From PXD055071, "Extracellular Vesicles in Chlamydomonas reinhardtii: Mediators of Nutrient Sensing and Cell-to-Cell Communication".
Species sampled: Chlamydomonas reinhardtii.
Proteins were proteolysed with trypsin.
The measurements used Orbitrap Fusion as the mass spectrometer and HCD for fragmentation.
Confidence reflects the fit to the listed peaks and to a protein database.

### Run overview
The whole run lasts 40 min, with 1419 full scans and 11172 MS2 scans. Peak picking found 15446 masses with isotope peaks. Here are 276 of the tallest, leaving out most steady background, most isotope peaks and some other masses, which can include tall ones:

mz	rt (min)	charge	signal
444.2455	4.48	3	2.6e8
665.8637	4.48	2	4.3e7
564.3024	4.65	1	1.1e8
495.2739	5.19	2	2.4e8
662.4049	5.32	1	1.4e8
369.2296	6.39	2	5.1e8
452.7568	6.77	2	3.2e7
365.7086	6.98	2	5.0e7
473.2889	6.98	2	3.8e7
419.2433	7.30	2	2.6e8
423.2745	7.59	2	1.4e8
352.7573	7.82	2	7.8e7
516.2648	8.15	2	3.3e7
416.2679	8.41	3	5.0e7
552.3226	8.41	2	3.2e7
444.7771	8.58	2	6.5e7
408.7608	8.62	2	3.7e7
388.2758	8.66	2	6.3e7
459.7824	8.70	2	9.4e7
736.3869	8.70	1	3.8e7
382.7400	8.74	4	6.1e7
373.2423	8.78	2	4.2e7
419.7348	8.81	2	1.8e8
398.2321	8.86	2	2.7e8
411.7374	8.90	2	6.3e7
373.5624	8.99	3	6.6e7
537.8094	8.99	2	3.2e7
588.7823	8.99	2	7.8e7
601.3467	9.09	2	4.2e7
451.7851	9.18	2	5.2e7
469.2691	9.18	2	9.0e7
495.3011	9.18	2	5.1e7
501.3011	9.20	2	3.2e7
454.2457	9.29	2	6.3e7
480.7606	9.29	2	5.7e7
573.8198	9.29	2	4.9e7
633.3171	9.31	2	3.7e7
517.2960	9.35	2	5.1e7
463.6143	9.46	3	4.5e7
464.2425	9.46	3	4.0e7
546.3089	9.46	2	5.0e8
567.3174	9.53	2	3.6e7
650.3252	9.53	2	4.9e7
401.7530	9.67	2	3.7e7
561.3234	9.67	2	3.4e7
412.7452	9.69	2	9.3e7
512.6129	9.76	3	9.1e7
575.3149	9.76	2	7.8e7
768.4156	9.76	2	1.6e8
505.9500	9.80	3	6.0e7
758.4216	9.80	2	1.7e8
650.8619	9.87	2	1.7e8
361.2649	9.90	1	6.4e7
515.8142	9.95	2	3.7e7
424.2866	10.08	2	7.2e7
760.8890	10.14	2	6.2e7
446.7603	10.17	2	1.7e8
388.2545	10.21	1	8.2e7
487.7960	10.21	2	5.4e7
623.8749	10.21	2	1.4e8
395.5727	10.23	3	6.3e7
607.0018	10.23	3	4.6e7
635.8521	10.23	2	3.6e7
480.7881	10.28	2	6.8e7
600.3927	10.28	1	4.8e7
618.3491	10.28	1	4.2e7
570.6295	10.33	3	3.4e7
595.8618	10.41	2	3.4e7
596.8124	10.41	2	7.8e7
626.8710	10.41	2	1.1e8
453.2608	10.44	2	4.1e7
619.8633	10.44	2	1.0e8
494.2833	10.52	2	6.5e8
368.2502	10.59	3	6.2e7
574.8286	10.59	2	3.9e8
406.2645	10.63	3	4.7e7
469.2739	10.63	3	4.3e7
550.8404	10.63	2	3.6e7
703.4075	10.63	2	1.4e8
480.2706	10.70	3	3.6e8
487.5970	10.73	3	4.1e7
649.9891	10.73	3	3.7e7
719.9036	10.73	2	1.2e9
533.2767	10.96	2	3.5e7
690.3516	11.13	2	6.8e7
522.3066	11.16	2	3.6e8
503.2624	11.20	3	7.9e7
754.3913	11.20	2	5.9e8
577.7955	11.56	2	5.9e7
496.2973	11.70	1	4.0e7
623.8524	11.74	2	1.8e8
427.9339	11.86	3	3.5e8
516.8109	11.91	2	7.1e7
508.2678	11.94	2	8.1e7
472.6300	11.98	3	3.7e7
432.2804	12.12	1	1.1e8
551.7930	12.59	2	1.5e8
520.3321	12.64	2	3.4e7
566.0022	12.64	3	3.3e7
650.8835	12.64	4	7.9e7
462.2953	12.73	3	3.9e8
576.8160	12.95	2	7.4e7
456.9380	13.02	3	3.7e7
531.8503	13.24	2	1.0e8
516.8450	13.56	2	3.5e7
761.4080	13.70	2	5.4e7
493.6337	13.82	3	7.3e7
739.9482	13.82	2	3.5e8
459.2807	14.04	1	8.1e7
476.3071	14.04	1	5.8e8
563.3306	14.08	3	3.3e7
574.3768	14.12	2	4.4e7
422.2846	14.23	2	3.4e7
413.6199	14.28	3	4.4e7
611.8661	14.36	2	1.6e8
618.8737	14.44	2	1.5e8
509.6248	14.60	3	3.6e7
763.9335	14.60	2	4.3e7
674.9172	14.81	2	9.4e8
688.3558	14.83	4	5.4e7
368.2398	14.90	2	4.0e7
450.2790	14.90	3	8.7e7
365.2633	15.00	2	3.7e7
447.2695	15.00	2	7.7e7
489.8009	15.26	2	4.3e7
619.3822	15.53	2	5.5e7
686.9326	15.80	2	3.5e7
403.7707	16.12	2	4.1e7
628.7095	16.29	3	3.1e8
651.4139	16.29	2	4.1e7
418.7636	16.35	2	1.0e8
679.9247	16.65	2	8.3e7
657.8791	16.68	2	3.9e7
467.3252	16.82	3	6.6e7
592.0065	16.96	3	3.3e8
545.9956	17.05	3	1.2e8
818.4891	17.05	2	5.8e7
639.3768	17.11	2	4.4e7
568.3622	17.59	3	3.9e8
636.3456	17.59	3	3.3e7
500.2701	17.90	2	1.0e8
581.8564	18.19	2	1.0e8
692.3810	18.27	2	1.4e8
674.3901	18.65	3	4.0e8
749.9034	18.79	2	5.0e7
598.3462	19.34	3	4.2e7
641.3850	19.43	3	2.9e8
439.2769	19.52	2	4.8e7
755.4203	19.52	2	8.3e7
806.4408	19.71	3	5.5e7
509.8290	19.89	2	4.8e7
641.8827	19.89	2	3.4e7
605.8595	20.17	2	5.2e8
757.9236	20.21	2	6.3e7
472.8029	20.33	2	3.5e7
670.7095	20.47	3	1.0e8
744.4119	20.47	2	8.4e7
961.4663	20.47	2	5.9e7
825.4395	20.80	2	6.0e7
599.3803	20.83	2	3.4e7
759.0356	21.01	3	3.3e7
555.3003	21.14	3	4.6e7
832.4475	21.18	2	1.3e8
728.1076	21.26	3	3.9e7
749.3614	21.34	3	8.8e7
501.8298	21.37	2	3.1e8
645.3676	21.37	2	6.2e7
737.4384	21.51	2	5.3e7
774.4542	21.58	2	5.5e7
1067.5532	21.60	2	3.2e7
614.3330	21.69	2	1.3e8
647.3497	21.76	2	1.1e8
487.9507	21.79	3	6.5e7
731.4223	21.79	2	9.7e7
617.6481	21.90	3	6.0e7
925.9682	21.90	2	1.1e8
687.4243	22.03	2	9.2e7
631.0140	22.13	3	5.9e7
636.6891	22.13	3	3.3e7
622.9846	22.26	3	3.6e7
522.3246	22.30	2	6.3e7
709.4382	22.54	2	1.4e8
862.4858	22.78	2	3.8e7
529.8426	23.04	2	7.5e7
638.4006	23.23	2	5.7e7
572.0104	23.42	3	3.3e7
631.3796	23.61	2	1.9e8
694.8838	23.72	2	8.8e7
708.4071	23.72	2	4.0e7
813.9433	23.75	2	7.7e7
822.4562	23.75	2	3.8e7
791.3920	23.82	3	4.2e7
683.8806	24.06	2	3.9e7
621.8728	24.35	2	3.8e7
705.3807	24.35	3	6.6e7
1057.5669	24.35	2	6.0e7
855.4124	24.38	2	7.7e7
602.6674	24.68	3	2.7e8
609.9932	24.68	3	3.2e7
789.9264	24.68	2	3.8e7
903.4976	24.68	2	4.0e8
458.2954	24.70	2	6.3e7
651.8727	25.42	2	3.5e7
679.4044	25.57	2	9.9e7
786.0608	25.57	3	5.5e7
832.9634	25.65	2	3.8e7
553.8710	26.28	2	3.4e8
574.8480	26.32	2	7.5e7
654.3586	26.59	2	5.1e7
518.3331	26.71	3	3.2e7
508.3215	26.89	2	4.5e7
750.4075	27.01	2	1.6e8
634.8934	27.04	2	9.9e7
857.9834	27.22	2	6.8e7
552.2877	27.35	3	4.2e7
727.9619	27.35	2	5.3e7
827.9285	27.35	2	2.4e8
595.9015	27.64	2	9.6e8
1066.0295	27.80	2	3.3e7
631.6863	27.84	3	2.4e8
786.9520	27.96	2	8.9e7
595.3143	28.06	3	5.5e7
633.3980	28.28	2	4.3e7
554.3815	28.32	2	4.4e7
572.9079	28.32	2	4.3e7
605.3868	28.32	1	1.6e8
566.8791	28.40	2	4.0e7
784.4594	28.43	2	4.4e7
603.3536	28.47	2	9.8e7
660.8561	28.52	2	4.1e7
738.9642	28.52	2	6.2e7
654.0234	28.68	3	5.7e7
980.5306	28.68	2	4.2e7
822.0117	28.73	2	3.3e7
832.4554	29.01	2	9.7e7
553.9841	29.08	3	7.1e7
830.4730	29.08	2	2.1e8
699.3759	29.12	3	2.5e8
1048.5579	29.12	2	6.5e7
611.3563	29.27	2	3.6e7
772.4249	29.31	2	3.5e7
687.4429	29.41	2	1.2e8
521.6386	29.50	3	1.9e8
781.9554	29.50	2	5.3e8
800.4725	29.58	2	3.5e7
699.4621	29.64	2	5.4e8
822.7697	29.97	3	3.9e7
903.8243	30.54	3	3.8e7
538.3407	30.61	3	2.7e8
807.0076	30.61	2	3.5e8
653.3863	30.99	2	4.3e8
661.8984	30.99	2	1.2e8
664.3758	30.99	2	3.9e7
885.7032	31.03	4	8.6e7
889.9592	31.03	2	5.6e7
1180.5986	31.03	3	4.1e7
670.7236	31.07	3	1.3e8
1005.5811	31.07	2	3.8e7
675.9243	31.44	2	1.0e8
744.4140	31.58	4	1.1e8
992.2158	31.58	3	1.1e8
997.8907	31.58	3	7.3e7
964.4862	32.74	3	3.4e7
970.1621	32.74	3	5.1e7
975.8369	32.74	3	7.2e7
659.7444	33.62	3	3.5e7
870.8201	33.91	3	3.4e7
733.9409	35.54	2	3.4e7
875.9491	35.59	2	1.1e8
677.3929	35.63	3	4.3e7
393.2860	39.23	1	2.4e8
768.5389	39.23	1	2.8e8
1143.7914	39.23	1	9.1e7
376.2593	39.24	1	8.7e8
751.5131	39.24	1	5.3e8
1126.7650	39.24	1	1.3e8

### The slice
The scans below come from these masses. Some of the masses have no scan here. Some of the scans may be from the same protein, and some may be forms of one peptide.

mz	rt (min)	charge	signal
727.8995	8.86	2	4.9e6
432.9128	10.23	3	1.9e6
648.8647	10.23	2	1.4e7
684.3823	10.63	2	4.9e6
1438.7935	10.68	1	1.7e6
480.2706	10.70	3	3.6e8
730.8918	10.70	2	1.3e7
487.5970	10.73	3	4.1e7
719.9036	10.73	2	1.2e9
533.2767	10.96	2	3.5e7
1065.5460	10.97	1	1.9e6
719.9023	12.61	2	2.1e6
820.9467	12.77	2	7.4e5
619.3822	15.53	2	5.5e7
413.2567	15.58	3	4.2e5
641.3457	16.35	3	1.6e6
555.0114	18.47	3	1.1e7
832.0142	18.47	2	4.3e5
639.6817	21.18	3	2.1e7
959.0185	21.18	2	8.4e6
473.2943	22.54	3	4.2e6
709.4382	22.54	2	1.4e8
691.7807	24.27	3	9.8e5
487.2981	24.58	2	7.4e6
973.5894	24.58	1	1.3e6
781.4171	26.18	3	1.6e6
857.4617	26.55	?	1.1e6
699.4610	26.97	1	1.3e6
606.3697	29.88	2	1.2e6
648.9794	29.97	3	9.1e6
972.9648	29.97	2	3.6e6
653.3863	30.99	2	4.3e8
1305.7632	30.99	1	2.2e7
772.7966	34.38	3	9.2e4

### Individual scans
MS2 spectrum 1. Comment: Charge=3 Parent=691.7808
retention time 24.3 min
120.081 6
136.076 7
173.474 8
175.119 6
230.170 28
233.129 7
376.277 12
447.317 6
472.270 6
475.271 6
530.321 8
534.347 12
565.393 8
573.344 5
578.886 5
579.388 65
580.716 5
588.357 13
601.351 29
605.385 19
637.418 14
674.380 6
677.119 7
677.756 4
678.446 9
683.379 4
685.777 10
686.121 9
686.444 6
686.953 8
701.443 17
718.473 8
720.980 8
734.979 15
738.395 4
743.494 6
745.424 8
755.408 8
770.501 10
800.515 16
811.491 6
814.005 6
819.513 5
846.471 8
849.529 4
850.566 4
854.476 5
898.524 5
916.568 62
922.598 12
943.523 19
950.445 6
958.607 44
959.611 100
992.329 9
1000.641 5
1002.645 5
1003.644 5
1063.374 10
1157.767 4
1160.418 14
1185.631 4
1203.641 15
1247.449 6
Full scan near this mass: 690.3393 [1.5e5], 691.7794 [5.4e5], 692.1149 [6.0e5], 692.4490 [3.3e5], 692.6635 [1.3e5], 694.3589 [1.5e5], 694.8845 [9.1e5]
Ion assignments:
376.277  y1 +K[+229.1629]
447.317  y2 +A
534.347  y3 +S
605.385  y4 +A
718.473  y5 +I
819.513  y6 +T
916.568  y7 +P
637.418  y8++ +K[+229.1629]
686.953  y9++ +V
743.494  y10++ +I
850.566  y12++ +TL
475.271  b3 +[+229.1629]-GST
588.357  b4 +L
701.443  b5 +I
800.515  b6 +V
1157.767  b7 +K[+229.1629]
579.388  b7++
678.446  b9++ +PT
734.979  b10++ +I
770.501  b11++ +A
814.005  b12++ +S
849.529  b13++ +A
685.777  precursor-H2O+++
230.170  whole tag
Best candidate: [+229.1629]-GSTLIVK[+229.1629]PTIASAK[+229.1629]
Probability correct: 99%
Close rivals: none
Protein: Uncharacterized protein (CHLRE_09g392867v5, A0A2K3DCH9)

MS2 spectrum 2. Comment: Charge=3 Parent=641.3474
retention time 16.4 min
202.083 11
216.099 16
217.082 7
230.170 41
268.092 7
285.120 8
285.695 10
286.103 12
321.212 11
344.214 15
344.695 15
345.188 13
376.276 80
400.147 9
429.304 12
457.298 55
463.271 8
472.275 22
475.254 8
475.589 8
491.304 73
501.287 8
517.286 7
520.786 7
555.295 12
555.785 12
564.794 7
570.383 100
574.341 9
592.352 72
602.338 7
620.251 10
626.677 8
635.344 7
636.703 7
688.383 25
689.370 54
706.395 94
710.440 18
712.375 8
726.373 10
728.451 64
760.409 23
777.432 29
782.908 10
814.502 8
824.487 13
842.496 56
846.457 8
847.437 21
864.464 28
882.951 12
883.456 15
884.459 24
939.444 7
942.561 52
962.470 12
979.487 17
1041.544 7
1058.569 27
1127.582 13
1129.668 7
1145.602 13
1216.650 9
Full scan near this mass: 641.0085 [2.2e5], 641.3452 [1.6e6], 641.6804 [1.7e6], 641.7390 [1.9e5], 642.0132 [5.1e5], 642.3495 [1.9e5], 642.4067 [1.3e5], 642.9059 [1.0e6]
Ion assignments:
376.276  y1 +K[+229.1629]
491.304  y2 +D
592.352  y3 +T
706.395  y4 +N
777.432  y5 +A
864.464  y6 +S
979.487  y7 +D
344.214  b1 +[+229.1629]-N
457.298  b2 +I
570.383  b3 +L
728.451  b5 +AS
842.496  b6 +N
1058.569  b8 +TD
1145.602  b9 +S
1216.650  b10 +A
574.341  y3-H2O
688.383  y4-H2O
689.370  y4-NH3
344.695  y4-H2O++
345.188  y4-NH3++
760.409  y5-NH3
846.457  y6-H2O
847.437  y6-NH3
962.470  y7-NH3
710.440  b5-H2O
824.487  b6-H2O
1041.544  b8-NH3
1127.582  b9-H2O
429.304  a2
814.502  a6
635.344  precursor-H2O+++
202.083  int SN
216.099  int NT
217.082  int TD
230.170  whole tag
Best candidate: [+229.1629]-NILASNTDSANTDK[+229.1629]
Probability correct: 99%
Close rivals: none
Protein: Uncharacterized protein (CHLRE_09g392867v5, A0A2K3DCH9)

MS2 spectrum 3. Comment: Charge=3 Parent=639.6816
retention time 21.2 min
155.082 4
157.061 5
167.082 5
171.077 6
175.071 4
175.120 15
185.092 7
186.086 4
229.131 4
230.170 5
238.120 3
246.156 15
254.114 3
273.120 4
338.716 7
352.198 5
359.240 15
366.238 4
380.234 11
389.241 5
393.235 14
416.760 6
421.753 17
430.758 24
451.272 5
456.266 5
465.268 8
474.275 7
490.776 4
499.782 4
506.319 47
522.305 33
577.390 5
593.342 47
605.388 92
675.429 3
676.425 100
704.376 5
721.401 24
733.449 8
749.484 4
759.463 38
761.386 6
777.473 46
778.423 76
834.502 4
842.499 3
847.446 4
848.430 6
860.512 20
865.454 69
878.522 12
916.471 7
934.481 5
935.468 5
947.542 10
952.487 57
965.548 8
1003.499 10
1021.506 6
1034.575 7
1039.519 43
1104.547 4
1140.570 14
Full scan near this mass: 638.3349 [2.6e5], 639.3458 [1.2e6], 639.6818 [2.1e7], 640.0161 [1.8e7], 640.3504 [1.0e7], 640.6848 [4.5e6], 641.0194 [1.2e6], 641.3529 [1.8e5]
Ion assignments:
175.120  y1 +R
246.156  y2 +A
359.240  y3 +I
522.305  y4 +Y
593.342  y5 +A
721.401  y6 +Q
778.423  y7 +G
865.454  y8 +S
952.487  y9 +S
1039.519  y10 +S
1140.570  y11 +T
393.235  b1 +[+229.1629]-Y
506.319  b2 +L
605.388  b3 +V
676.425  b4 +A
777.473  b5 +T
878.522  b6 +T
965.548  b7 +S
229.131  y2-NH3
704.376  y6-NH3
847.446  y8-H2O
848.430  y8-NH3
934.481  y9-H2O
935.468  y9-NH3
1021.506  y10-H2O
759.463  b5-H2O
860.512  b6-H2O
947.542  b7-H2O
1034.575  b8-H2O
577.390  a3
157.061  int SS-H2O
175.071  int SS
186.086  int GQ
273.120  int SGQ
230.170  whole tag
Best candidate: [+229.1629]-YLVATTSSSGQAYIAR
Probability correct: 99%
Close rivals: none
Protein: Uncharacterized protein (CHLRE_09g392867v5, A0A2K3DCH9)

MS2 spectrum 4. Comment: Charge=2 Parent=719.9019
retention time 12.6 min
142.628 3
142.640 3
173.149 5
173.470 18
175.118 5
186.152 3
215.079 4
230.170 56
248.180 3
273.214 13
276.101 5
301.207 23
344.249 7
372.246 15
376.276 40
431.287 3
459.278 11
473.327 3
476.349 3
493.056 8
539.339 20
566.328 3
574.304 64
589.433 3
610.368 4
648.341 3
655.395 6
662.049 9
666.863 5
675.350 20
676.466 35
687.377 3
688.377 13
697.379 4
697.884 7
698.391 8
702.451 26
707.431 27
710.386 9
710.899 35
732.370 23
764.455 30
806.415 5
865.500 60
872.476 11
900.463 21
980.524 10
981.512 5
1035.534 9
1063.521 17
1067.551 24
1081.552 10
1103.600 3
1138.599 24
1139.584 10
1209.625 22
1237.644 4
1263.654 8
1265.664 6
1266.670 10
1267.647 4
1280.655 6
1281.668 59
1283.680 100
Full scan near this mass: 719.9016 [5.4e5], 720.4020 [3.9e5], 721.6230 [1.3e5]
Ion assignments:
376.276  y1 +K[+229.1629]
539.339  y2 +Y
610.368  y3 +A
707.431  y4 +P
764.455  y5 +G
865.500  y6 +T
980.524  y7 +D
1067.551  y8 +S
1138.599  y9 +A
301.207  b1 +[+229.1629]-A
372.246  b2 +A
459.278  b3 +S
574.304  b4 +D
675.350  b5 +T
732.370  b6 +G
900.463  b8 +PA
1063.521  b9 +Y
273.214  a1
344.249  a2
431.287  a3
1035.534  a9
710.899  precursor-H2O++
230.170  whole tag
Best candidate: [+229.1629]-AASDTGPAYK[+229.1629]
Probability correct: 99%
Close rivals: none
Protein: Uncharacterized protein (CHLRE_09g392867v5, A0A2K3DCH9)

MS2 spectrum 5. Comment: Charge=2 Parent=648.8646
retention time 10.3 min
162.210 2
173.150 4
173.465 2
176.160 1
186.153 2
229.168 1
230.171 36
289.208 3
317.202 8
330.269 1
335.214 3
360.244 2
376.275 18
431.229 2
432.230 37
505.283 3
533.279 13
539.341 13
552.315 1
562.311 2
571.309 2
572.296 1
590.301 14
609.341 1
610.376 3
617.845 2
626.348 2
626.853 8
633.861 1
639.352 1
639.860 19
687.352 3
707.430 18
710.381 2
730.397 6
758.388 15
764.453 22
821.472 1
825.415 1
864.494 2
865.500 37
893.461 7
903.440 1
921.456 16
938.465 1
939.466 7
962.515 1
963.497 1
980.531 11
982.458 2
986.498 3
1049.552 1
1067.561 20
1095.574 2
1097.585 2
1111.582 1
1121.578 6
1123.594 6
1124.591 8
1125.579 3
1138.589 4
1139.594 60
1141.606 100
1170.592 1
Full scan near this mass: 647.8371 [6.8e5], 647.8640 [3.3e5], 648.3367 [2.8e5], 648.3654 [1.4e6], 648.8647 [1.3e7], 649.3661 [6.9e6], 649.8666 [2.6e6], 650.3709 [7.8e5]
Against scan 4, the neutral mass is about 142.07 Da lighter. Shared peaks include that scan's y1, y2, y3, y4, y5, y6 and y7. Moved by the same mass: scan 4's b3 to 317.202 (b1 here), b4 to 432.230 (b2 here), b5 to 533.279 (b3 here), b6 to 590.301 (b4 here), b8 to 758.388 (b6 here).
Ion assignments:
376.275  y1 +K[+229.1629]
539.341  y2 +Y
610.376  y3 +A
707.430  y4 +P
764.453  y5 +G
865.500  y6 +T
980.531  y7 +D
317.202  b1 +[+229.1629]-S
432.230  b2 +D
533.279  b3 +T
590.301  b4 +G
687.352  b5 +P
758.388  b6 +A
921.456  b7 +Y
962.515  y7-H2O
963.497  y7-NH3
903.440  b7-H2O
289.208  a1
505.283  a3
730.397  a6
893.461  a7
639.860  precursor-H2O++
230.171  whole tag
Best candidate: [+229.1629]-SDTGPAYK[+229.1629]
Probability correct: 99%
Close rivals: none
Protein: Uncharacterized protein (CHLRE_09g392867v5, A0A2K3DCH9)

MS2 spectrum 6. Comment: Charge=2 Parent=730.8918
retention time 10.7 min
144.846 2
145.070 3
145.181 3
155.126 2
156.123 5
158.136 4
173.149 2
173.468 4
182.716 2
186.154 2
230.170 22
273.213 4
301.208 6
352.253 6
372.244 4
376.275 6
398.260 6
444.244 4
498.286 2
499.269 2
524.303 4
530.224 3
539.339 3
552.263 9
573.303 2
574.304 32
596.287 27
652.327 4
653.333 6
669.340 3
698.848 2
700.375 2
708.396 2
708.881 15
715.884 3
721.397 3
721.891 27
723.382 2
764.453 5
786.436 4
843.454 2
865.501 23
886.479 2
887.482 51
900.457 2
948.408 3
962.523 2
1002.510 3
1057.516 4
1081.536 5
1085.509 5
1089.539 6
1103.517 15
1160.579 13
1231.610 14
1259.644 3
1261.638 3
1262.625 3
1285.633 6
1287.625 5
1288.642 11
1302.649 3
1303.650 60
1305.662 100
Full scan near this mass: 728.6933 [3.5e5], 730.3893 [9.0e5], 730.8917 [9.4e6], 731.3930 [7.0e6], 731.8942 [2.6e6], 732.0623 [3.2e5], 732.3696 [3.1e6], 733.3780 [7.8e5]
Against scan 4, this peptide measures about 21.98 Da heavier. The peaks in common include that scan's b1, b2, y1, y2, y5 and y6. Moved by the same mass: that scan's b4 to 596.287, b9 to 1085.509, y7 to 1002.510, y8 to 1089.539, y9 to 1160.579.
Ion assignments:
376.275  y1 +K[+229.1629]
539.339  y2 +Y
764.453  y5 +GPA
865.501  y6 +T
1002.510  y7 +D[+21.9819]
1089.539  y8 +S
1160.579  y9 +A
301.208  b1 +[+229.1629]-A
372.244  b2 +A
596.287  b4 +SD[+21.9819]
1085.509  b9
273.213  a1
1057.516  a9
721.891  precursor-H2O++
230.170  whole tag
Best candidate: [+229.1629]-AASDTGPAYK[+229.1629] with a sodium ion in place of a proton (+21.982 Da) (unlocalised)
Probability correct: 90%
Close rivals: none
Protein: Uncharacterized protein (CHLRE_09g392867v5, A0A2K3DCH9)

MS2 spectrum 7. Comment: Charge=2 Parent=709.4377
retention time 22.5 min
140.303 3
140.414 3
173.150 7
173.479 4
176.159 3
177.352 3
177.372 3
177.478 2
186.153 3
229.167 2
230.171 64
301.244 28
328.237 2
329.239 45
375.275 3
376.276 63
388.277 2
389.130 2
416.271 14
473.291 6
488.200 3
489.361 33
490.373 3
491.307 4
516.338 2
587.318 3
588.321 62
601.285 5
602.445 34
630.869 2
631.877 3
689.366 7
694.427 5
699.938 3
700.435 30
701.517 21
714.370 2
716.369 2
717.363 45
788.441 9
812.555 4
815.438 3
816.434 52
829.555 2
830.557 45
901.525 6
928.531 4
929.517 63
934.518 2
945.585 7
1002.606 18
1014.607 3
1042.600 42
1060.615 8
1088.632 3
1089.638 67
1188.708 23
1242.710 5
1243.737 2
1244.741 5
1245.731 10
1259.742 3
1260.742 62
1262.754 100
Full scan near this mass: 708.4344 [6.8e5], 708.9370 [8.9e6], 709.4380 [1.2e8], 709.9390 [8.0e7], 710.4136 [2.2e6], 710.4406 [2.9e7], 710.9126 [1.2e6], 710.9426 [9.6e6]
Ion assignments:
376.276  y1 +K[+229.1629]
489.361  y2 +I
602.445  y3 +L
701.517  y4 +V
830.557  y5 +E
945.585  y6 +D
1002.606  y7 +G
1089.638  y8 +S
329.239  b1 +[+229.1629]-V
416.271  b2 +S
473.291  b3 +G
588.321  b4 +D
717.363  b5 +E
816.434  b6 +V
929.517  b7 +L
1042.600  b8 +I
301.244  a1
388.277  a2
689.366  a5
788.441  a6
901.525  a7
1014.607  a8
700.435  precursor-H2O++
389.130  int SGDE
230.171  whole tag
Best candidate: [+229.1629]-VSGDEVLIK[+229.1629]
Probability correct: 99%
Close rivals: none
Protein: Uncharacterized protein (CHLRE_09g392867v5, A0A2K3DCH9)

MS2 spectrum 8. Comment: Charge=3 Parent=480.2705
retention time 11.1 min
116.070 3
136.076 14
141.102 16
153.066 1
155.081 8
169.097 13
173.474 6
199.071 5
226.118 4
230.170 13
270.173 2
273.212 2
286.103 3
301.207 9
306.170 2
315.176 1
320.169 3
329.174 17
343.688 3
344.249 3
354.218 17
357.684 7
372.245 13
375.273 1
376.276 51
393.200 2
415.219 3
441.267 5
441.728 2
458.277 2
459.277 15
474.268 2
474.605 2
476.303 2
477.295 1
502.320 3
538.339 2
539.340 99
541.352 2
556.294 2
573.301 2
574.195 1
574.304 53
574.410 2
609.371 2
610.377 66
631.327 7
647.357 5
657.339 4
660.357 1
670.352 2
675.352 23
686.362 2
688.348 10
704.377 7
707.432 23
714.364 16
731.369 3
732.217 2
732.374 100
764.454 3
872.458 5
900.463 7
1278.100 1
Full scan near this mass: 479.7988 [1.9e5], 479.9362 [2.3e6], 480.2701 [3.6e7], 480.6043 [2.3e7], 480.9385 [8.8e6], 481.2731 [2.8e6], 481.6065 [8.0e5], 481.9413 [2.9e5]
Same neutral mass as scan 4, at another charge, but 2 min earlier. Recurring here: scan 4's b5, b6, b8, y1, y2, y3, y4 and y5.
Ion assignments:
376.276  y1 +K[+229.1629]
539.340  y2 +Y
270.173  y2++
610.377  y3 +A
707.432  y4 +P
354.218  y4++
764.454  y5 +G
301.207  b1 +[+229.1629]-A
372.245  b2 +A
459.277  b3 +S
574.304  b4 +D
675.352  b5 +T
732.374  b6 +G
900.463  b8 +PA
441.267  b3-H2O
556.294  b4-H2O
657.339  b5-H2O
714.364  b6-H2O
273.212  a1
344.249  a2
647.357  a5
704.377  a6
474.268  precursor-H2O+++
141.102  int PA-CO
155.081  int GP
169.097  int PA
226.118  int GPA
136.076  immonium Y
230.170  whole tag
474.605  precursor-H2O+++ 13C
Best candidate: [+229.1629]-AASDTGPAYK[+229.1629]
Probability correct: 99%
Close rivals: none
Protein: Uncharacterized protein (CHLRE_09g392867v5, A0A2K3DCH9)

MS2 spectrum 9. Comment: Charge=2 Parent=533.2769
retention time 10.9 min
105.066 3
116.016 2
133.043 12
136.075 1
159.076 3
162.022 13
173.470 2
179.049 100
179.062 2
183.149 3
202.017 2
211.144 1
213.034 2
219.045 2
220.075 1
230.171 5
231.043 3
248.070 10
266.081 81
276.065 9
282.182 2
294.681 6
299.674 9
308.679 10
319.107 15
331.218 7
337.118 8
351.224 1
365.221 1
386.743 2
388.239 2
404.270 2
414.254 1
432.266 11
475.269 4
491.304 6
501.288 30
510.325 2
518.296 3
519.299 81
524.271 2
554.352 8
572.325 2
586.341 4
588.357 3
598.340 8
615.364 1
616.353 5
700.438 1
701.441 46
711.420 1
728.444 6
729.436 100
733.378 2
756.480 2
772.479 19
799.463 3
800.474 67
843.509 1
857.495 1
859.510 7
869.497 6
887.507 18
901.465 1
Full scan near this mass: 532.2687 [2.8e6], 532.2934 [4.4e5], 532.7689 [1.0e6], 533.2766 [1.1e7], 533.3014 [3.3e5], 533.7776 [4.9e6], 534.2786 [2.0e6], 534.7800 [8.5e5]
Ion assignments:
179.049  y1 +C[+57.0215]
266.081  y2 +S
337.118  y3 +A
331.218  b1 +[+229.1629]-T
432.266  b2 +T
519.299  b3 +S
616.353  b4 +P
729.436  b5 +I
800.474  b6 +A
887.507  b7 +S
248.070  y2-H2O
319.107  y3-H2O
414.254  b2-H2O
501.288  b3-H2O
598.340  b4-H2O
711.420  b5-H2O
869.497  b7-H2O
404.270  a2
491.304  a3
588.357  a4
701.441  a5
772.479  a6
859.510  a7
524.271  precursor-H2O++
159.076  int AS
183.149  int PI-CO
211.144  int PI
282.182  int PIA
133.043  immonium C(cam)
230.171  whole tag
Best candidate: [+229.1629]-TTSPIASC[+57.0215]
Probability correct: 99%
Close rivals: none
Protein: Uncharacterized protein (CHLRE_09g392867v5, A0A2K3DCH9)

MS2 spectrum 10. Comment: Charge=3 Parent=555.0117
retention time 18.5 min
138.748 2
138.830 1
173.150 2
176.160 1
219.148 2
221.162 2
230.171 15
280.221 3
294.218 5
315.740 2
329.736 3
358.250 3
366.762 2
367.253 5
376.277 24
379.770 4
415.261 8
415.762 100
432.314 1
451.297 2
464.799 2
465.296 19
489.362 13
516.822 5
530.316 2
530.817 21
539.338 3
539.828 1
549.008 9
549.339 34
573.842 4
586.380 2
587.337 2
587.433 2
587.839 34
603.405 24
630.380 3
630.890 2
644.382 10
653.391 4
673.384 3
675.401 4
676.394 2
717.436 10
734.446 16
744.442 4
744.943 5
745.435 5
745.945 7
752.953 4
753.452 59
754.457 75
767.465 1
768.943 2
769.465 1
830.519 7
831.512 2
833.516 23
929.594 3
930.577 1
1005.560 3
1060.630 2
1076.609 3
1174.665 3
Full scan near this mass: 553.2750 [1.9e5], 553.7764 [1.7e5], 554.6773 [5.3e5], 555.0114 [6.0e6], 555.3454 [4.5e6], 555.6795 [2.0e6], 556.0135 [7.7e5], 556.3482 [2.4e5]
Ion assignments:
376.277  y1 +K[+229.1629]
489.362  y2 +I
603.405  y3 +N
734.446  y4 +M
833.516  y5 +V
1005.560  y7 +GD
1076.609  y8 +A
587.433  b1 +[+229.1629]-K[+229.1629]
294.218  b1++
329.736  b2++ +A
358.250  b3++ +G
830.519  b4 +D
415.762  b4++
929.594  b5 +V
465.296  b5++
1060.630  b6 +M
530.817  b6++
1174.665  b7 +N
587.839  b7++
644.382  b8++ +I
586.380  y3-NH3
549.008  precursor-H2O+++
549.339  precursor-NH3+++
230.171  whole tag
Best candidate: [+229.1629]-K[+229.1629]AGDVMNIK[+229.1629]
Probability correct: 99%
Close rivals: none
Protein: Uncharacterized protein (CHLRE_09g392867v5, A0A2K3DCH9)

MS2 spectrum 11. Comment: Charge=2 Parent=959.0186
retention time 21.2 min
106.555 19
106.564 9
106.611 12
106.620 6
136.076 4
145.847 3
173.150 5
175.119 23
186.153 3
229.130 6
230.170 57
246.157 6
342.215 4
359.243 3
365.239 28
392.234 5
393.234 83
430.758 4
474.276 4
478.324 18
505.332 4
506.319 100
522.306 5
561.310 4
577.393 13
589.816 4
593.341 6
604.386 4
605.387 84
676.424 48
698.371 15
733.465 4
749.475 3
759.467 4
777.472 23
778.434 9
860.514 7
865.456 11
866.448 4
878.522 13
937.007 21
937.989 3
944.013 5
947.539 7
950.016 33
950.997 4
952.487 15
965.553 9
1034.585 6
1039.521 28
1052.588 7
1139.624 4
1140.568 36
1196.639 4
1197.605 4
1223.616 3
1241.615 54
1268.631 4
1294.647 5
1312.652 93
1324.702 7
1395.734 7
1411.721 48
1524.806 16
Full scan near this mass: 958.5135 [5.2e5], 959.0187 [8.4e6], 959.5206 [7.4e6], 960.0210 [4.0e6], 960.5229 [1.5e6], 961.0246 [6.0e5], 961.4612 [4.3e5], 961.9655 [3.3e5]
Same neutral mass as scan 3, at another charge and at about the same time. Recurring here: scan 3's y2, y3, y4, y5, y8, y9, y10 and y11.
Ion assignments:
175.119  y1 +R
246.157  y2 +A
359.243  y3 +I
522.306  y4 +Y
593.341  y5 +A
865.456  y8 +SGQ
952.487  y9 +S
1039.521  y10 +S
1140.568  y11 +T
1241.615  y12 +T
1312.652  y13 +A
1411.721  y14 +V
1524.806  y15 +L
393.234  b1 +[+229.1629]-Y
506.319  b2 +L
605.387  b3 +V
676.424  b4 +A
777.472  b5 +T
878.522  b6 +T
965.553  b7 +S
1052.588  b8 +S
1139.624  b9 +S
1196.639  b10 +G
1324.702  b11 +Q
1395.734  b12 +A
229.130  y2-NH3
342.215  y3-NH3
1223.616  y12-H2O
1294.647  y13-H2O
759.467  b5-H2O
860.514  b6-H2O
947.539  b7-H2O
365.239  a1
478.324  a2
577.393  a3
749.475  a5
950.016  precursor-H2O++
136.076  immonium Y
230.170  whole tag
Best candidate: [+229.1629]-YLVATTSSSGQAYIAR
Probability correct: 99%
Close rivals: none
Protein: Uncharacterized protein (CHLRE_09g392867v5, A0A2K3DCH9)

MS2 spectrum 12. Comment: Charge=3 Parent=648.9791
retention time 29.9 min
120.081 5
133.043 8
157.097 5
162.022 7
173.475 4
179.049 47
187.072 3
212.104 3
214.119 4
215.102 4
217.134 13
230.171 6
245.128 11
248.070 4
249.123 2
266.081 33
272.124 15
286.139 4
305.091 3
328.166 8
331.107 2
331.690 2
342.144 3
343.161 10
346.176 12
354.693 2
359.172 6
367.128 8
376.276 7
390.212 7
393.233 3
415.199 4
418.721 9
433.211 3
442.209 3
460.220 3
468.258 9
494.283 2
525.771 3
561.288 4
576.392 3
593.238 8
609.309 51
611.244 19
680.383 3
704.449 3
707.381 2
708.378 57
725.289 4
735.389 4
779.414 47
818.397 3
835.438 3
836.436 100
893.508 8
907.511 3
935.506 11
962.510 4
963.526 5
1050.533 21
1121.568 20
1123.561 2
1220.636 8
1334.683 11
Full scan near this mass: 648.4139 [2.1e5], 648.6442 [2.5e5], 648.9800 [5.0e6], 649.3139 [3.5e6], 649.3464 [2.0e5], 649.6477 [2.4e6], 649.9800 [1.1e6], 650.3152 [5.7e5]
Ion assignments:
179.049  y1 +C[+57.0215]
266.081  y2 +S
367.128  y3 +T
611.244  y5 +PF
725.289  y6 +N
393.233  b1 +[+229.1629]-Y
494.283  b2 +T
609.309  b3 +D
708.378  b4 +V
779.414  b5 +A
836.436  b6 +G
935.506  b7 +V
1050.533  b8 +D
1121.568  b9 +A
1220.636  b10 +V
1334.683  b11 +N
248.070  y2-H2O
593.238  y5-H2O
680.383  a4
907.511  a7
157.097  int GV
187.072  int DA
212.104  int NP
214.119  int VN
215.102  int DV
217.134  int PF-CO
245.128  int PF
249.123  int FT
272.124  int GVD
286.139  int DVA
328.166  int PFT-H2O
343.161  int DVAG
346.176  int PFT
359.172  int NPF
433.211  int PFTS
460.220  int NPFT
120.081  immonium F
133.043  immonium C(cam)
230.171  whole tag
Best candidate: [+229.1629]-YTDVAGVDAVNPFTSC[+57.0215]
Probability correct: 99%
Close rivals: none
Protein: Uncharacterized protein (CHLRE_09g392867v5, A0A2K3DCH9)

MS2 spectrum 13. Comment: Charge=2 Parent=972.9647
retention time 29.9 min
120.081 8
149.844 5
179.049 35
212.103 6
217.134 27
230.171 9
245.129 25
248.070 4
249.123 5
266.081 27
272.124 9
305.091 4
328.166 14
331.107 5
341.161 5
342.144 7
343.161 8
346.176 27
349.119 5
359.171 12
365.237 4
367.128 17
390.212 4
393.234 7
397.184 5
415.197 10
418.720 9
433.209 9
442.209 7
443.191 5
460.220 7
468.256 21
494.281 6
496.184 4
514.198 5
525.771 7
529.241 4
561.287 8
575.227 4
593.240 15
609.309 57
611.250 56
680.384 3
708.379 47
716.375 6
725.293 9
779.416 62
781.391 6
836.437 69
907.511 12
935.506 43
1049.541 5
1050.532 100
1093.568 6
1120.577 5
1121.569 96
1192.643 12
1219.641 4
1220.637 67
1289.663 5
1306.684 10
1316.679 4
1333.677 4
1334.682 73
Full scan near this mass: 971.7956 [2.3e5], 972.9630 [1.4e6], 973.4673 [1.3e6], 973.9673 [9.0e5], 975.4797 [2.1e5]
Same neutral mass as scan 12, in a different charge state and at about the same time. Shared peaks include that scan's b9, b10, b11, y1, y2, y3, y5 and y6.
Ion assignments:
179.049  y1 +C[+57.0215]
266.081  y2 +S
367.128  y3 +T
514.198  y4 +F
611.250  y5 +P
725.293  y6 +N
393.234  b1 +[+229.1629]-Y
494.281  b2 +T
609.309  b3 +D
708.379  b4 +V
779.416  b5 +A
836.437  b6 +G
935.506  b7 +V
1050.532  b8 +D
1121.569  b9 +A
1220.637  b10 +V
1334.682  b11 +N
248.070  y2-H2O
349.119  y3-H2O
496.184  y4-H2O
593.240  y5-H2O
1316.679  b11-H2O
365.237  a1
680.384  a4
907.511  a7
1093.568  a9
1192.643  a10
1306.684  a11
212.103  int NP
217.134  int PF-CO
245.129  int PF
249.123  int FT
272.124  int GVD
328.166  int PFT-H2O
343.161  int DVAG
346.176  int PFT
359.171  int NPF
433.209  int PFTS
460.220  int NPFT
120.081  immonium F
230.171  whole tag
Best candidate: [+229.1629]-YTDVAGVDAVNPFTSC[+57.0215]
Probability correct: 99%
Close rivals: none
Protein: Uncharacterized protein (CHLRE_09g392867v5, A0A2K3DCH9)

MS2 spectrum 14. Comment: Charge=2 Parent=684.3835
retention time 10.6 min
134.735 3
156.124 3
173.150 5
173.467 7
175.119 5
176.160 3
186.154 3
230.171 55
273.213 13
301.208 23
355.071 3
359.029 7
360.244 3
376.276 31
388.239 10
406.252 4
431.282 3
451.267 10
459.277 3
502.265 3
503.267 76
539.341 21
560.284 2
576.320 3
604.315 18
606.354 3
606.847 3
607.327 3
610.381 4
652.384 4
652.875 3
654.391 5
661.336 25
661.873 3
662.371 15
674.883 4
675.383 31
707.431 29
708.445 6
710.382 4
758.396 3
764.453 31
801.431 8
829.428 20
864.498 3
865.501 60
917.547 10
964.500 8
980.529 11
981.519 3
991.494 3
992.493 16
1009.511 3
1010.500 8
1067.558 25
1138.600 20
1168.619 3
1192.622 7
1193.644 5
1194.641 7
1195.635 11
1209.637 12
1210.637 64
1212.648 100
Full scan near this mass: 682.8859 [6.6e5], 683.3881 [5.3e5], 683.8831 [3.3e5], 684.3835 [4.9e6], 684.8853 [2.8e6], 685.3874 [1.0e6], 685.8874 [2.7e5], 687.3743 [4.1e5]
Compared with scan 4, this peptide measures about 71.04 Da lighter. Recurring here: scan 4's y1, y2, y3, y4, y5, y6, y7 and y8. Moved by the same mass: that scan's b3 to 388.239 (b2 here), b4 to 503.267 (b3 here), b5 to 604.315 (b4 here), b6 to 661.336 (b5 here), b8 to 829.428 (b7 here).
Ion assignments:
376.276  y1 +K[+229.1629]
539.341  y2 +Y
610.381  y3 +A
707.431  y4 +P
764.453  y5 +G
865.501  y6 +T
980.529  y7 +D
1067.558  y8 +S
301.208  b1 +[+229.1629]-A
388.239  b2 +S
503.267  b3 +D
604.315  b4 +T
661.336  b5 +G
758.396  b6 +P
829.428  b7 +A
992.493  b8 +Y
273.213  a1
360.244  a2
576.320  a4
801.431  a7
964.500  a8
675.383  precursor-H2O++
230.171  whole tag
Best candidate: [+229.1629]-ASDTGPAYK[+229.1629]
Probability correct: 99%
Close rivals: none
Protein: Uncharacterized protein (CHLRE_09g392867v5, A0A2K3DCH9)

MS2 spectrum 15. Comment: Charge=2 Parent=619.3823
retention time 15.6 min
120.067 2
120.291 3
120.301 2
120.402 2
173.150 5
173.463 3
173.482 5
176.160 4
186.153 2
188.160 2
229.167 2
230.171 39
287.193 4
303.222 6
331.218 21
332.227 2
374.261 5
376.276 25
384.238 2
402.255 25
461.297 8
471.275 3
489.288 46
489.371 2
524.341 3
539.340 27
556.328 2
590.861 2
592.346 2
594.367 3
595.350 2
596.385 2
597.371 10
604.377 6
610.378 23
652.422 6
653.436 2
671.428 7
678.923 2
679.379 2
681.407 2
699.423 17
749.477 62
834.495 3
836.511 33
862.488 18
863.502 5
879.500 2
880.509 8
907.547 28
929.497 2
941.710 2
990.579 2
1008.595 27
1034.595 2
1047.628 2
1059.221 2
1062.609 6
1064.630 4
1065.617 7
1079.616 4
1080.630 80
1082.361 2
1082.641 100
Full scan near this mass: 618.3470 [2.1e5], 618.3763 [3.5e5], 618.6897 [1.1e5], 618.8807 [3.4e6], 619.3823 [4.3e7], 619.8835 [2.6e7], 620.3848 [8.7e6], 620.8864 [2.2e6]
Ion assignments:
376.276  y1 +K[+229.1629]
539.340  y2 +Y
652.422  y3 +I
749.477  y4 +P
836.511  y5 +S
907.547  y6 +A
331.218  b1 +[+229.1629]-T
402.255  b2 +A
489.288  b3 +S
699.423  b5 +PI
862.488  b6 +Y
471.275  b3-H2O
303.222  a1
374.261  a2
461.297  a3
671.428  a5
834.495  a6
610.378  precursor-H2O++
230.171  whole tag
Best candidate: [+229.1629]-TASPIYK[+229.1629]
Probability correct: 99%
Close rivals: none
Protein: Uncharacterized protein (CHLRE_09g392867v5, A0A2K3DCH9)

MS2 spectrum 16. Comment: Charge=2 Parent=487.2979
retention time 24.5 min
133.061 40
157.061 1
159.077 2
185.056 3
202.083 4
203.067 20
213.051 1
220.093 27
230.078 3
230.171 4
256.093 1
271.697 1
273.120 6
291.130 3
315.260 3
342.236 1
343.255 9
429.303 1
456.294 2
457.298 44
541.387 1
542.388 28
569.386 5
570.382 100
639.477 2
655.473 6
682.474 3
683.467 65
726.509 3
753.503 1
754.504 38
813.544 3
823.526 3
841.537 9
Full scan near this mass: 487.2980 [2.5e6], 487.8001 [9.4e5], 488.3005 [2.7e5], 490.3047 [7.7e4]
Ion assignments:
133.061  y1 +N
220.093  y2 +S
291.130  y3 +A
343.255  b1 +[+229.1629]-I
457.298  b2 +N
570.382  b3 +I
683.467  b4 +L
754.504  b5 +A
841.537  b6 +S
202.083  y2-H2O
203.067  y2-NH3
273.120  y3-H2O
823.526  b6-H2O
315.260  a1
429.303  a2
542.388  a3
655.473  a4
726.509  a5
813.544  a6
159.077  int AS
230.171  whole tag
Best candidate: [+229.1629]-INILASN
Probability correct: 99%
Close rivals: none
Protein: Uncharacterized protein (CHLRE_09g392867v5, A0A2K3DCH9)

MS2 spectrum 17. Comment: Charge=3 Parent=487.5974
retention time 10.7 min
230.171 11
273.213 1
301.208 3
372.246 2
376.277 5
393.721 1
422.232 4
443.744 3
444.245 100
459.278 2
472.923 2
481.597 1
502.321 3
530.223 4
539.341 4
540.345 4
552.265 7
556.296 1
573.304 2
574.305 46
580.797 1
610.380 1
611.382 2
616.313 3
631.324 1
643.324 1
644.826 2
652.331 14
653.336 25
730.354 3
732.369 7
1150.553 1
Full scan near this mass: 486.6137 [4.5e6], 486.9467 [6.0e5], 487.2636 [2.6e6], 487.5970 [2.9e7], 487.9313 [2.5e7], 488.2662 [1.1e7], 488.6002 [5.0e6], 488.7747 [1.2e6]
Ion assignments: none made
Best candidate: not identified

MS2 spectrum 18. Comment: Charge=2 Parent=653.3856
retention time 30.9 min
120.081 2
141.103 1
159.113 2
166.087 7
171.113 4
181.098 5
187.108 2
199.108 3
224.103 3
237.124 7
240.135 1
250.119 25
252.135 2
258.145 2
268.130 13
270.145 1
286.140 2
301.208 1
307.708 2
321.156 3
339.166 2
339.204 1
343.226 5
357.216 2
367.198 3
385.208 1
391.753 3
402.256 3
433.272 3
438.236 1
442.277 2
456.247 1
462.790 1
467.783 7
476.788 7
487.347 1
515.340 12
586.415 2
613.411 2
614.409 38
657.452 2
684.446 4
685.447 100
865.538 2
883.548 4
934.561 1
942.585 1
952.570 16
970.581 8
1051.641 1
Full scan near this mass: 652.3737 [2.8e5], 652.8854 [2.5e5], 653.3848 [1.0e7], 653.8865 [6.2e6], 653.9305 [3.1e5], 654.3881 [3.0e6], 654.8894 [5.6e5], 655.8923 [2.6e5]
Ion assignments:
166.087  y1 +F
237.124  y2 +A
301.208  b1 +[+229.1629]-A
402.256  b2 +T
515.340  b3 +L
614.409  b4 +V
685.447  b5 +A
883.548  b7 +PT
970.581  b8 +S
865.538  b7-H2O
952.570  b8-H2O
1051.641  b9-H2O
487.347  a3
586.415  a4
657.452  a5
942.585  a8
159.113  int SV-CO
171.113  int VA
181.098  int PT-H2O
187.108  int SV
199.108  int PT
240.135  int SVA-H2O
252.135  int APT-H2O
258.145  int SVA
268.130  int PTS-H2O
270.145  int APT
286.140  int PTS
385.208  int PTSV
456.247  int PTSVA
120.081  immonium F
Best candidate: [+229.1629]-ATLVAPTSVAF
Probability correct: 99%
Close rivals: none
Protein: Uncharacterized protein (CHLRE_09g392867v5, A0A2K3DCH9)

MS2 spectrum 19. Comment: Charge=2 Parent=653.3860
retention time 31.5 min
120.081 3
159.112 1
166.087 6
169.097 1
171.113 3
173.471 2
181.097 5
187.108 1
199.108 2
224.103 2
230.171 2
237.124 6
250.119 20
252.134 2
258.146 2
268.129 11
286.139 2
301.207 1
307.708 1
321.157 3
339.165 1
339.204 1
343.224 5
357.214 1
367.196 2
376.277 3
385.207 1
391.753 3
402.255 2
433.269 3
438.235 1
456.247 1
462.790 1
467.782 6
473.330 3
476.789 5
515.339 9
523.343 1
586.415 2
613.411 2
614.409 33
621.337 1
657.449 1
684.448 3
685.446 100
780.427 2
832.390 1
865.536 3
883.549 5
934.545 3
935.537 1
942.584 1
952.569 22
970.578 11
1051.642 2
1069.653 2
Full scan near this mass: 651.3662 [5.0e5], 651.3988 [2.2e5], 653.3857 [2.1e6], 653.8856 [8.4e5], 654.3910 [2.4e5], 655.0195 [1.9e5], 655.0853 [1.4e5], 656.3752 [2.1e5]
Same precursor as scan 18. Recurring here: scan 18's b2, b3, b4, b5, b7, b8, y1 and y2.
Ion assignments:
166.087  y1 +F
237.124  y2 +A
301.207  b1 +[+229.1629]-A
402.255  b2 +T
515.339  b3 +L
614.409  b4 +V
685.446  b5 +A
883.549  b7 +PT
970.578  b8 +S
1069.653  b9 +V
865.536  b7-H2O
952.569  b8-H2O
1051.642  b9-H2O
586.415  a4
657.449  a5
942.584  a8
159.112  int SV-CO
169.097  int AP
171.113  int VA
181.097  int PT-H2O
187.108  int SV
199.108  int PT
258.146  int SVA
268.129  int PTS-H2O
286.139  int PTS
385.207  int PTSV
456.247  int PTSVA
120.081  immonium F
230.171  whole tag
Best candidate: [+229.1629]-ATLVAPTSVAF
Probability correct: 99%
Close rivals: none
Protein: Uncharacterized protein (CHLRE_09g392867v5, A0A2K3DCH9)

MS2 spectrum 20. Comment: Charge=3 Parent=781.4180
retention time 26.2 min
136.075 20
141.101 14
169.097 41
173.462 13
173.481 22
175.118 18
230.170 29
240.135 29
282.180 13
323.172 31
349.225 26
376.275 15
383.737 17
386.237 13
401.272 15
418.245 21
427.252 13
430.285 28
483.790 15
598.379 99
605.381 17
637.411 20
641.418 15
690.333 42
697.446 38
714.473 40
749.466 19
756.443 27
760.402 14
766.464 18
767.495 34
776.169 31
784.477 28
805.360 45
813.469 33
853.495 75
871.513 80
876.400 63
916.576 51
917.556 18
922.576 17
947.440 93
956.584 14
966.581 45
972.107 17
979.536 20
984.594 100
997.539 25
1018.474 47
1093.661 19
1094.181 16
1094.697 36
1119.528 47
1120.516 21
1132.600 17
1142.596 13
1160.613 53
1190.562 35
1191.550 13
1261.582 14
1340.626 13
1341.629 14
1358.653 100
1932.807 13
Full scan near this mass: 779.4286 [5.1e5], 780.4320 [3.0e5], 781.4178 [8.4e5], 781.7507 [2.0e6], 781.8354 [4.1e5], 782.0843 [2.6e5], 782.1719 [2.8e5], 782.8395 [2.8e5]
Ion assignments:
175.118  y1 +R
690.333  y6
805.360  y7 +D
876.400  y8 +A
947.440  y9 +A
1018.474  y10 +A
1119.528  y11 +T
1190.562  y12 +A
1261.582  y13 +A
1358.653  y14 +P
430.285  b2 +[+229.1629]-SL
598.379  b4 +PA
697.446  b5 +V
784.477  b6 +S
871.513  b7 +S
984.594  b8 +L
1340.626  y14-H2O
1341.629  y14-NH3
766.464  b6-H2O
853.495  b7-H2O
966.581  b8-H2O
141.101  int PA-CO
169.097  int PA
240.135  int PAA
282.180  int LPA
230.170  whole tag
Best candidate: [+229.1629]-SLPAVSSLPAATAAADC[+57.0215]NAAVR
Probability correct: 99%
Close rivals: none
Protein: Uncharacterized protein (CHLRE_09g392867v5, A0A2K3DCH9)

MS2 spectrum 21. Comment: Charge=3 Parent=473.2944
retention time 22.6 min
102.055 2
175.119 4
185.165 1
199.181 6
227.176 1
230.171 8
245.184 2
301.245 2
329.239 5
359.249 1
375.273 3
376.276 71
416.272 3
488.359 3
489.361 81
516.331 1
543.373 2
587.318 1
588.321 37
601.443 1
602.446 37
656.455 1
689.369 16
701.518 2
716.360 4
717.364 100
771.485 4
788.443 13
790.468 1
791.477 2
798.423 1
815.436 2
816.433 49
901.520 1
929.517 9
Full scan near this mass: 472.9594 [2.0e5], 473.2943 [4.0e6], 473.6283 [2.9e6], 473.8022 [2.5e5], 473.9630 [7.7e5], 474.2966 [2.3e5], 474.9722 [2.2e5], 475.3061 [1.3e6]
The same neutral mass as scan 7, at another charge and at about the same time. Shared peaks include scan 7's b4, b5, b6, b7, y1, y2, y3 and y4.
Ion assignments:
376.276  y1 +K[+229.1629]
489.361  y2 +I
245.184  y2++
602.446  y3 +L
701.518  y4 +V
329.239  b1 +[+229.1629]-V
416.272  b2 +S
588.321  b4 +GD
717.364  b5 +E
816.433  b6 +V
929.517  b7 +L
359.249  y1-NH3
798.423  b6-H2O
301.245  a1
689.369  a5
901.520  a7
199.181  int LI-CO
227.176  int LI
102.055  immonium E
230.171  whole tag
Best candidate: [+229.1629]-VSGDEVLIK[+229.1629]
Probability correct: 99%
Close rivals: none
Protein: Uncharacterized protein (CHLRE_09g392867v5, A0A2K3DCH9)

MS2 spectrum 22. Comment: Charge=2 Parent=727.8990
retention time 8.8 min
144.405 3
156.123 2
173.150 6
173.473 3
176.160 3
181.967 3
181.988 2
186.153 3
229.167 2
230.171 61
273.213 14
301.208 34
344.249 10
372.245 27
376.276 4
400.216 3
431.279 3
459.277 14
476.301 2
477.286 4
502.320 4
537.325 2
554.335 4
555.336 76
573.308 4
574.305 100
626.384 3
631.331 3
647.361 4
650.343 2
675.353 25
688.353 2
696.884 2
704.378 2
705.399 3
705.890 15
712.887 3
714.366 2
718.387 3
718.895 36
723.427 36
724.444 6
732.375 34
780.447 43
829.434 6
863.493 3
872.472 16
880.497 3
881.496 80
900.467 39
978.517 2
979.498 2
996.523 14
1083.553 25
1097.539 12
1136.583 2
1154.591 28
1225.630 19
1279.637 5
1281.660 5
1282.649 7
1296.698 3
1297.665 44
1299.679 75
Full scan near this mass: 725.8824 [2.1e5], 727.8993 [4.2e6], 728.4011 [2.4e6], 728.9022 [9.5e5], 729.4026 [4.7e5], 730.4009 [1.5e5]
Ion assignments: none made
Best candidate: no confident match

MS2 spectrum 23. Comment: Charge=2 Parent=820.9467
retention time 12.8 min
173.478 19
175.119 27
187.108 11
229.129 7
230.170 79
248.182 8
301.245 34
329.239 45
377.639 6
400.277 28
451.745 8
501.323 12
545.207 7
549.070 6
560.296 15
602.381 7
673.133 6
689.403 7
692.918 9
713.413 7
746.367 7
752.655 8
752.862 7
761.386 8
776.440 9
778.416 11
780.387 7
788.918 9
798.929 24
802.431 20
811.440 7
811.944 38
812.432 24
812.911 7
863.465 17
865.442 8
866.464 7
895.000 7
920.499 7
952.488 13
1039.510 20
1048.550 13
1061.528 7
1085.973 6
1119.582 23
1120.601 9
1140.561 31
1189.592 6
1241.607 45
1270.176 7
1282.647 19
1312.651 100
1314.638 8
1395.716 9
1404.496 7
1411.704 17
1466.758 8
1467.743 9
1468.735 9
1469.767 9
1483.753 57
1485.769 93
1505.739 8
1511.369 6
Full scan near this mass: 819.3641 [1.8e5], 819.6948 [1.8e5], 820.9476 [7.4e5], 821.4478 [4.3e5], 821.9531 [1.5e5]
Against scan 11, this peptide measures about 276.14 Da lighter. The peaks in common include scan 11's y1, y8, y9, y10, y11, y12 and y13. Shifted by that mass: scan 11's b3 to 329.239 (b1 here), b4 to 400.277 (b2 here), b5 to 501.323 (b3 here), b6 to 602.381 (b4 here), b7 to 689.403 (b5 here).
Ion assignments:
175.119  y1 +R
778.416  y7
865.442  y8 +S
952.488  y9 +S
1039.510  y10 +S
1140.561  y11 +T
1241.607  y12 +T
1312.651  y13 +A
329.239  b1 +[+229.1629]-V
400.277  b2 +A
501.323  b3 +T
602.381  b4 +T
689.403  b5 +S
776.440  b6 +S
863.465  b7 +S
920.499  b8 +G
1048.550  b9 +Q
1119.582  b10 +A
1282.647  b11 +Y
1395.716  b12 +I
1466.758  b13 +A
229.129  y2-NH3
761.386  y7-NH3
301.245  a1
811.944  precursor-H2O++
812.432  precursor-NH3++
230.170  whole tag
Best candidate: [+229.1629]-VATTSSSGQAYIAR
Probability correct: 99%
Close rivals: none
Protein: Uncharacterized protein (CHLRE_09g392867v5, A0A2K3DCH9)

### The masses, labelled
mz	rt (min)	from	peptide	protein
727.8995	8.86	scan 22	unassigned	-
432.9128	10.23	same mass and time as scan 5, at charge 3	[+229.1629]-SDTGPAYK[+229.1629]	Uncharacterized protein (A0A2K3DCH9)
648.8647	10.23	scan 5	[+229.1629]-SDTGPAYK[+229.1629]	Uncharacterized protein (A0A2K3DCH9)
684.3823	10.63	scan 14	[+229.1629]-ASDTGPAYK[+229.1629]	Uncharacterized protein (A0A2K3DCH9)
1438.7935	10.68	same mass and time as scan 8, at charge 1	[+229.1629]-AASDTGPAYK[+229.1629]	Uncharacterized protein (A0A2K3DCH9)
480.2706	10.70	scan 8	[+229.1629]-AASDTGPAYK[+229.1629]	Uncharacterized protein (A0A2K3DCH9)
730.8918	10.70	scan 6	[+229.1629]-AASDTGPAYK[+229.1629] plus a sodium ion in place of a proton (+21.982 Da), site not determined	Uncharacterized protein (A0A2K3DCH9)
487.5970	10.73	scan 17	unassigned	-
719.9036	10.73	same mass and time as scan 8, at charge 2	[+229.1629]-AASDTGPAYK[+229.1629]	Uncharacterized protein (A0A2K3DCH9)
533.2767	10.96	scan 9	[+229.1629]-TTSPIASC[+57.0215]	Uncharacterized protein (A0A2K3DCH9)
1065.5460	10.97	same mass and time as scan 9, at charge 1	[+229.1629]-TTSPIASC[+57.0215]	Uncharacterized protein (A0A2K3DCH9)
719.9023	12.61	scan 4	[+229.1629]-AASDTGPAYK[+229.1629]	Uncharacterized protein (A0A2K3DCH9)
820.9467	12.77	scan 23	[+229.1629]-VATTSSSGQAYIAR	Uncharacterized protein (A0A2K3DCH9)
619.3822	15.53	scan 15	[+229.1629]-TASPIYK[+229.1629]	Uncharacterized protein (A0A2K3DCH9)
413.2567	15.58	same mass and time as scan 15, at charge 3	[+229.1629]-TASPIYK[+229.1629]	Uncharacterized protein (A0A2K3DCH9)
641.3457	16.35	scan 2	[+229.1629]-NILASNTDSANTDK[+229.1629]	Uncharacterized protein (A0A2K3DCH9)
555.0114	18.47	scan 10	[+229.1629]-K[+229.1629]AGDVMNIK[+229.1629]	Uncharacterized protein (A0A2K3DCH9)
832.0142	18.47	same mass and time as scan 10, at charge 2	[+229.1629]-K[+229.1629]AGDVMNIK[+229.1629]	Uncharacterized protein (A0A2K3DCH9)
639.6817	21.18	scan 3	[+229.1629]-YLVATTSSSGQAYIAR	Uncharacterized protein (A0A2K3DCH9)
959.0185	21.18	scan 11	[+229.1629]-YLVATTSSSGQAYIAR	Uncharacterized protein (A0A2K3DCH9)
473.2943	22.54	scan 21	[+229.1629]-VSGDEVLIK[+229.1629]	Uncharacterized protein (A0A2K3DCH9)
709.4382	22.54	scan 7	[+229.1629]-VSGDEVLIK[+229.1629]	Uncharacterized protein (A0A2K3DCH9)
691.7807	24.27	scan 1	[+229.1629]-GSTLIVK[+229.1629]PTIASAK[+229.1629]	Uncharacterized protein (A0A2K3DCH9)
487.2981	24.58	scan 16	[+229.1629]-INILASN	Uncharacterized protein (A0A2K3DCH9)
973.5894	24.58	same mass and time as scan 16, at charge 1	[+229.1629]-INILASN	Uncharacterized protein (A0A2K3DCH9)
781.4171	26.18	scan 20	[+229.1629]-SLPAVSSLPAATAAADC[+57.0215]NAAVR	Uncharacterized protein (A0A2K3DCH9)
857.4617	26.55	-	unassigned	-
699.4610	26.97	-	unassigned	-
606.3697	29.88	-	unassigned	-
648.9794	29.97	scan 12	[+229.1629]-YTDVAGVDAVNPFTSC[+57.0215]	Uncharacterized protein (A0A2K3DCH9)
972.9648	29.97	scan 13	[+229.1629]-YTDVAGVDAVNPFTSC[+57.0215]	Uncharacterized protein (A0A2K3DCH9)
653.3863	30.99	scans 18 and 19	[+229.1629]-ATLVAPTSVAF	Uncharacterized protein (A0A2K3DCH9)
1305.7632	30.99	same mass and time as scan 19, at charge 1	[+229.1629]-ATLVAPTSVAF	Uncharacterized protein (A0A2K3DCH9)
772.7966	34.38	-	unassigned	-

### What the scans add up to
- Scans 1, 2, 3, 4, 5, 6, 7, 8, 9, 10, 11, 12, 13, 14, 15, 16, 18, 19, 20, 21 and 23: 15 peptides of Uncharacterized protein (CHLRE_09g392867v5, A0A2K3DCH9). These scans cover residues 3186-3195, 3197-3210, 3292-3322, 3404-3412, 3483-3490, 3552-3600 and 3613-3627 of its 4389 residues.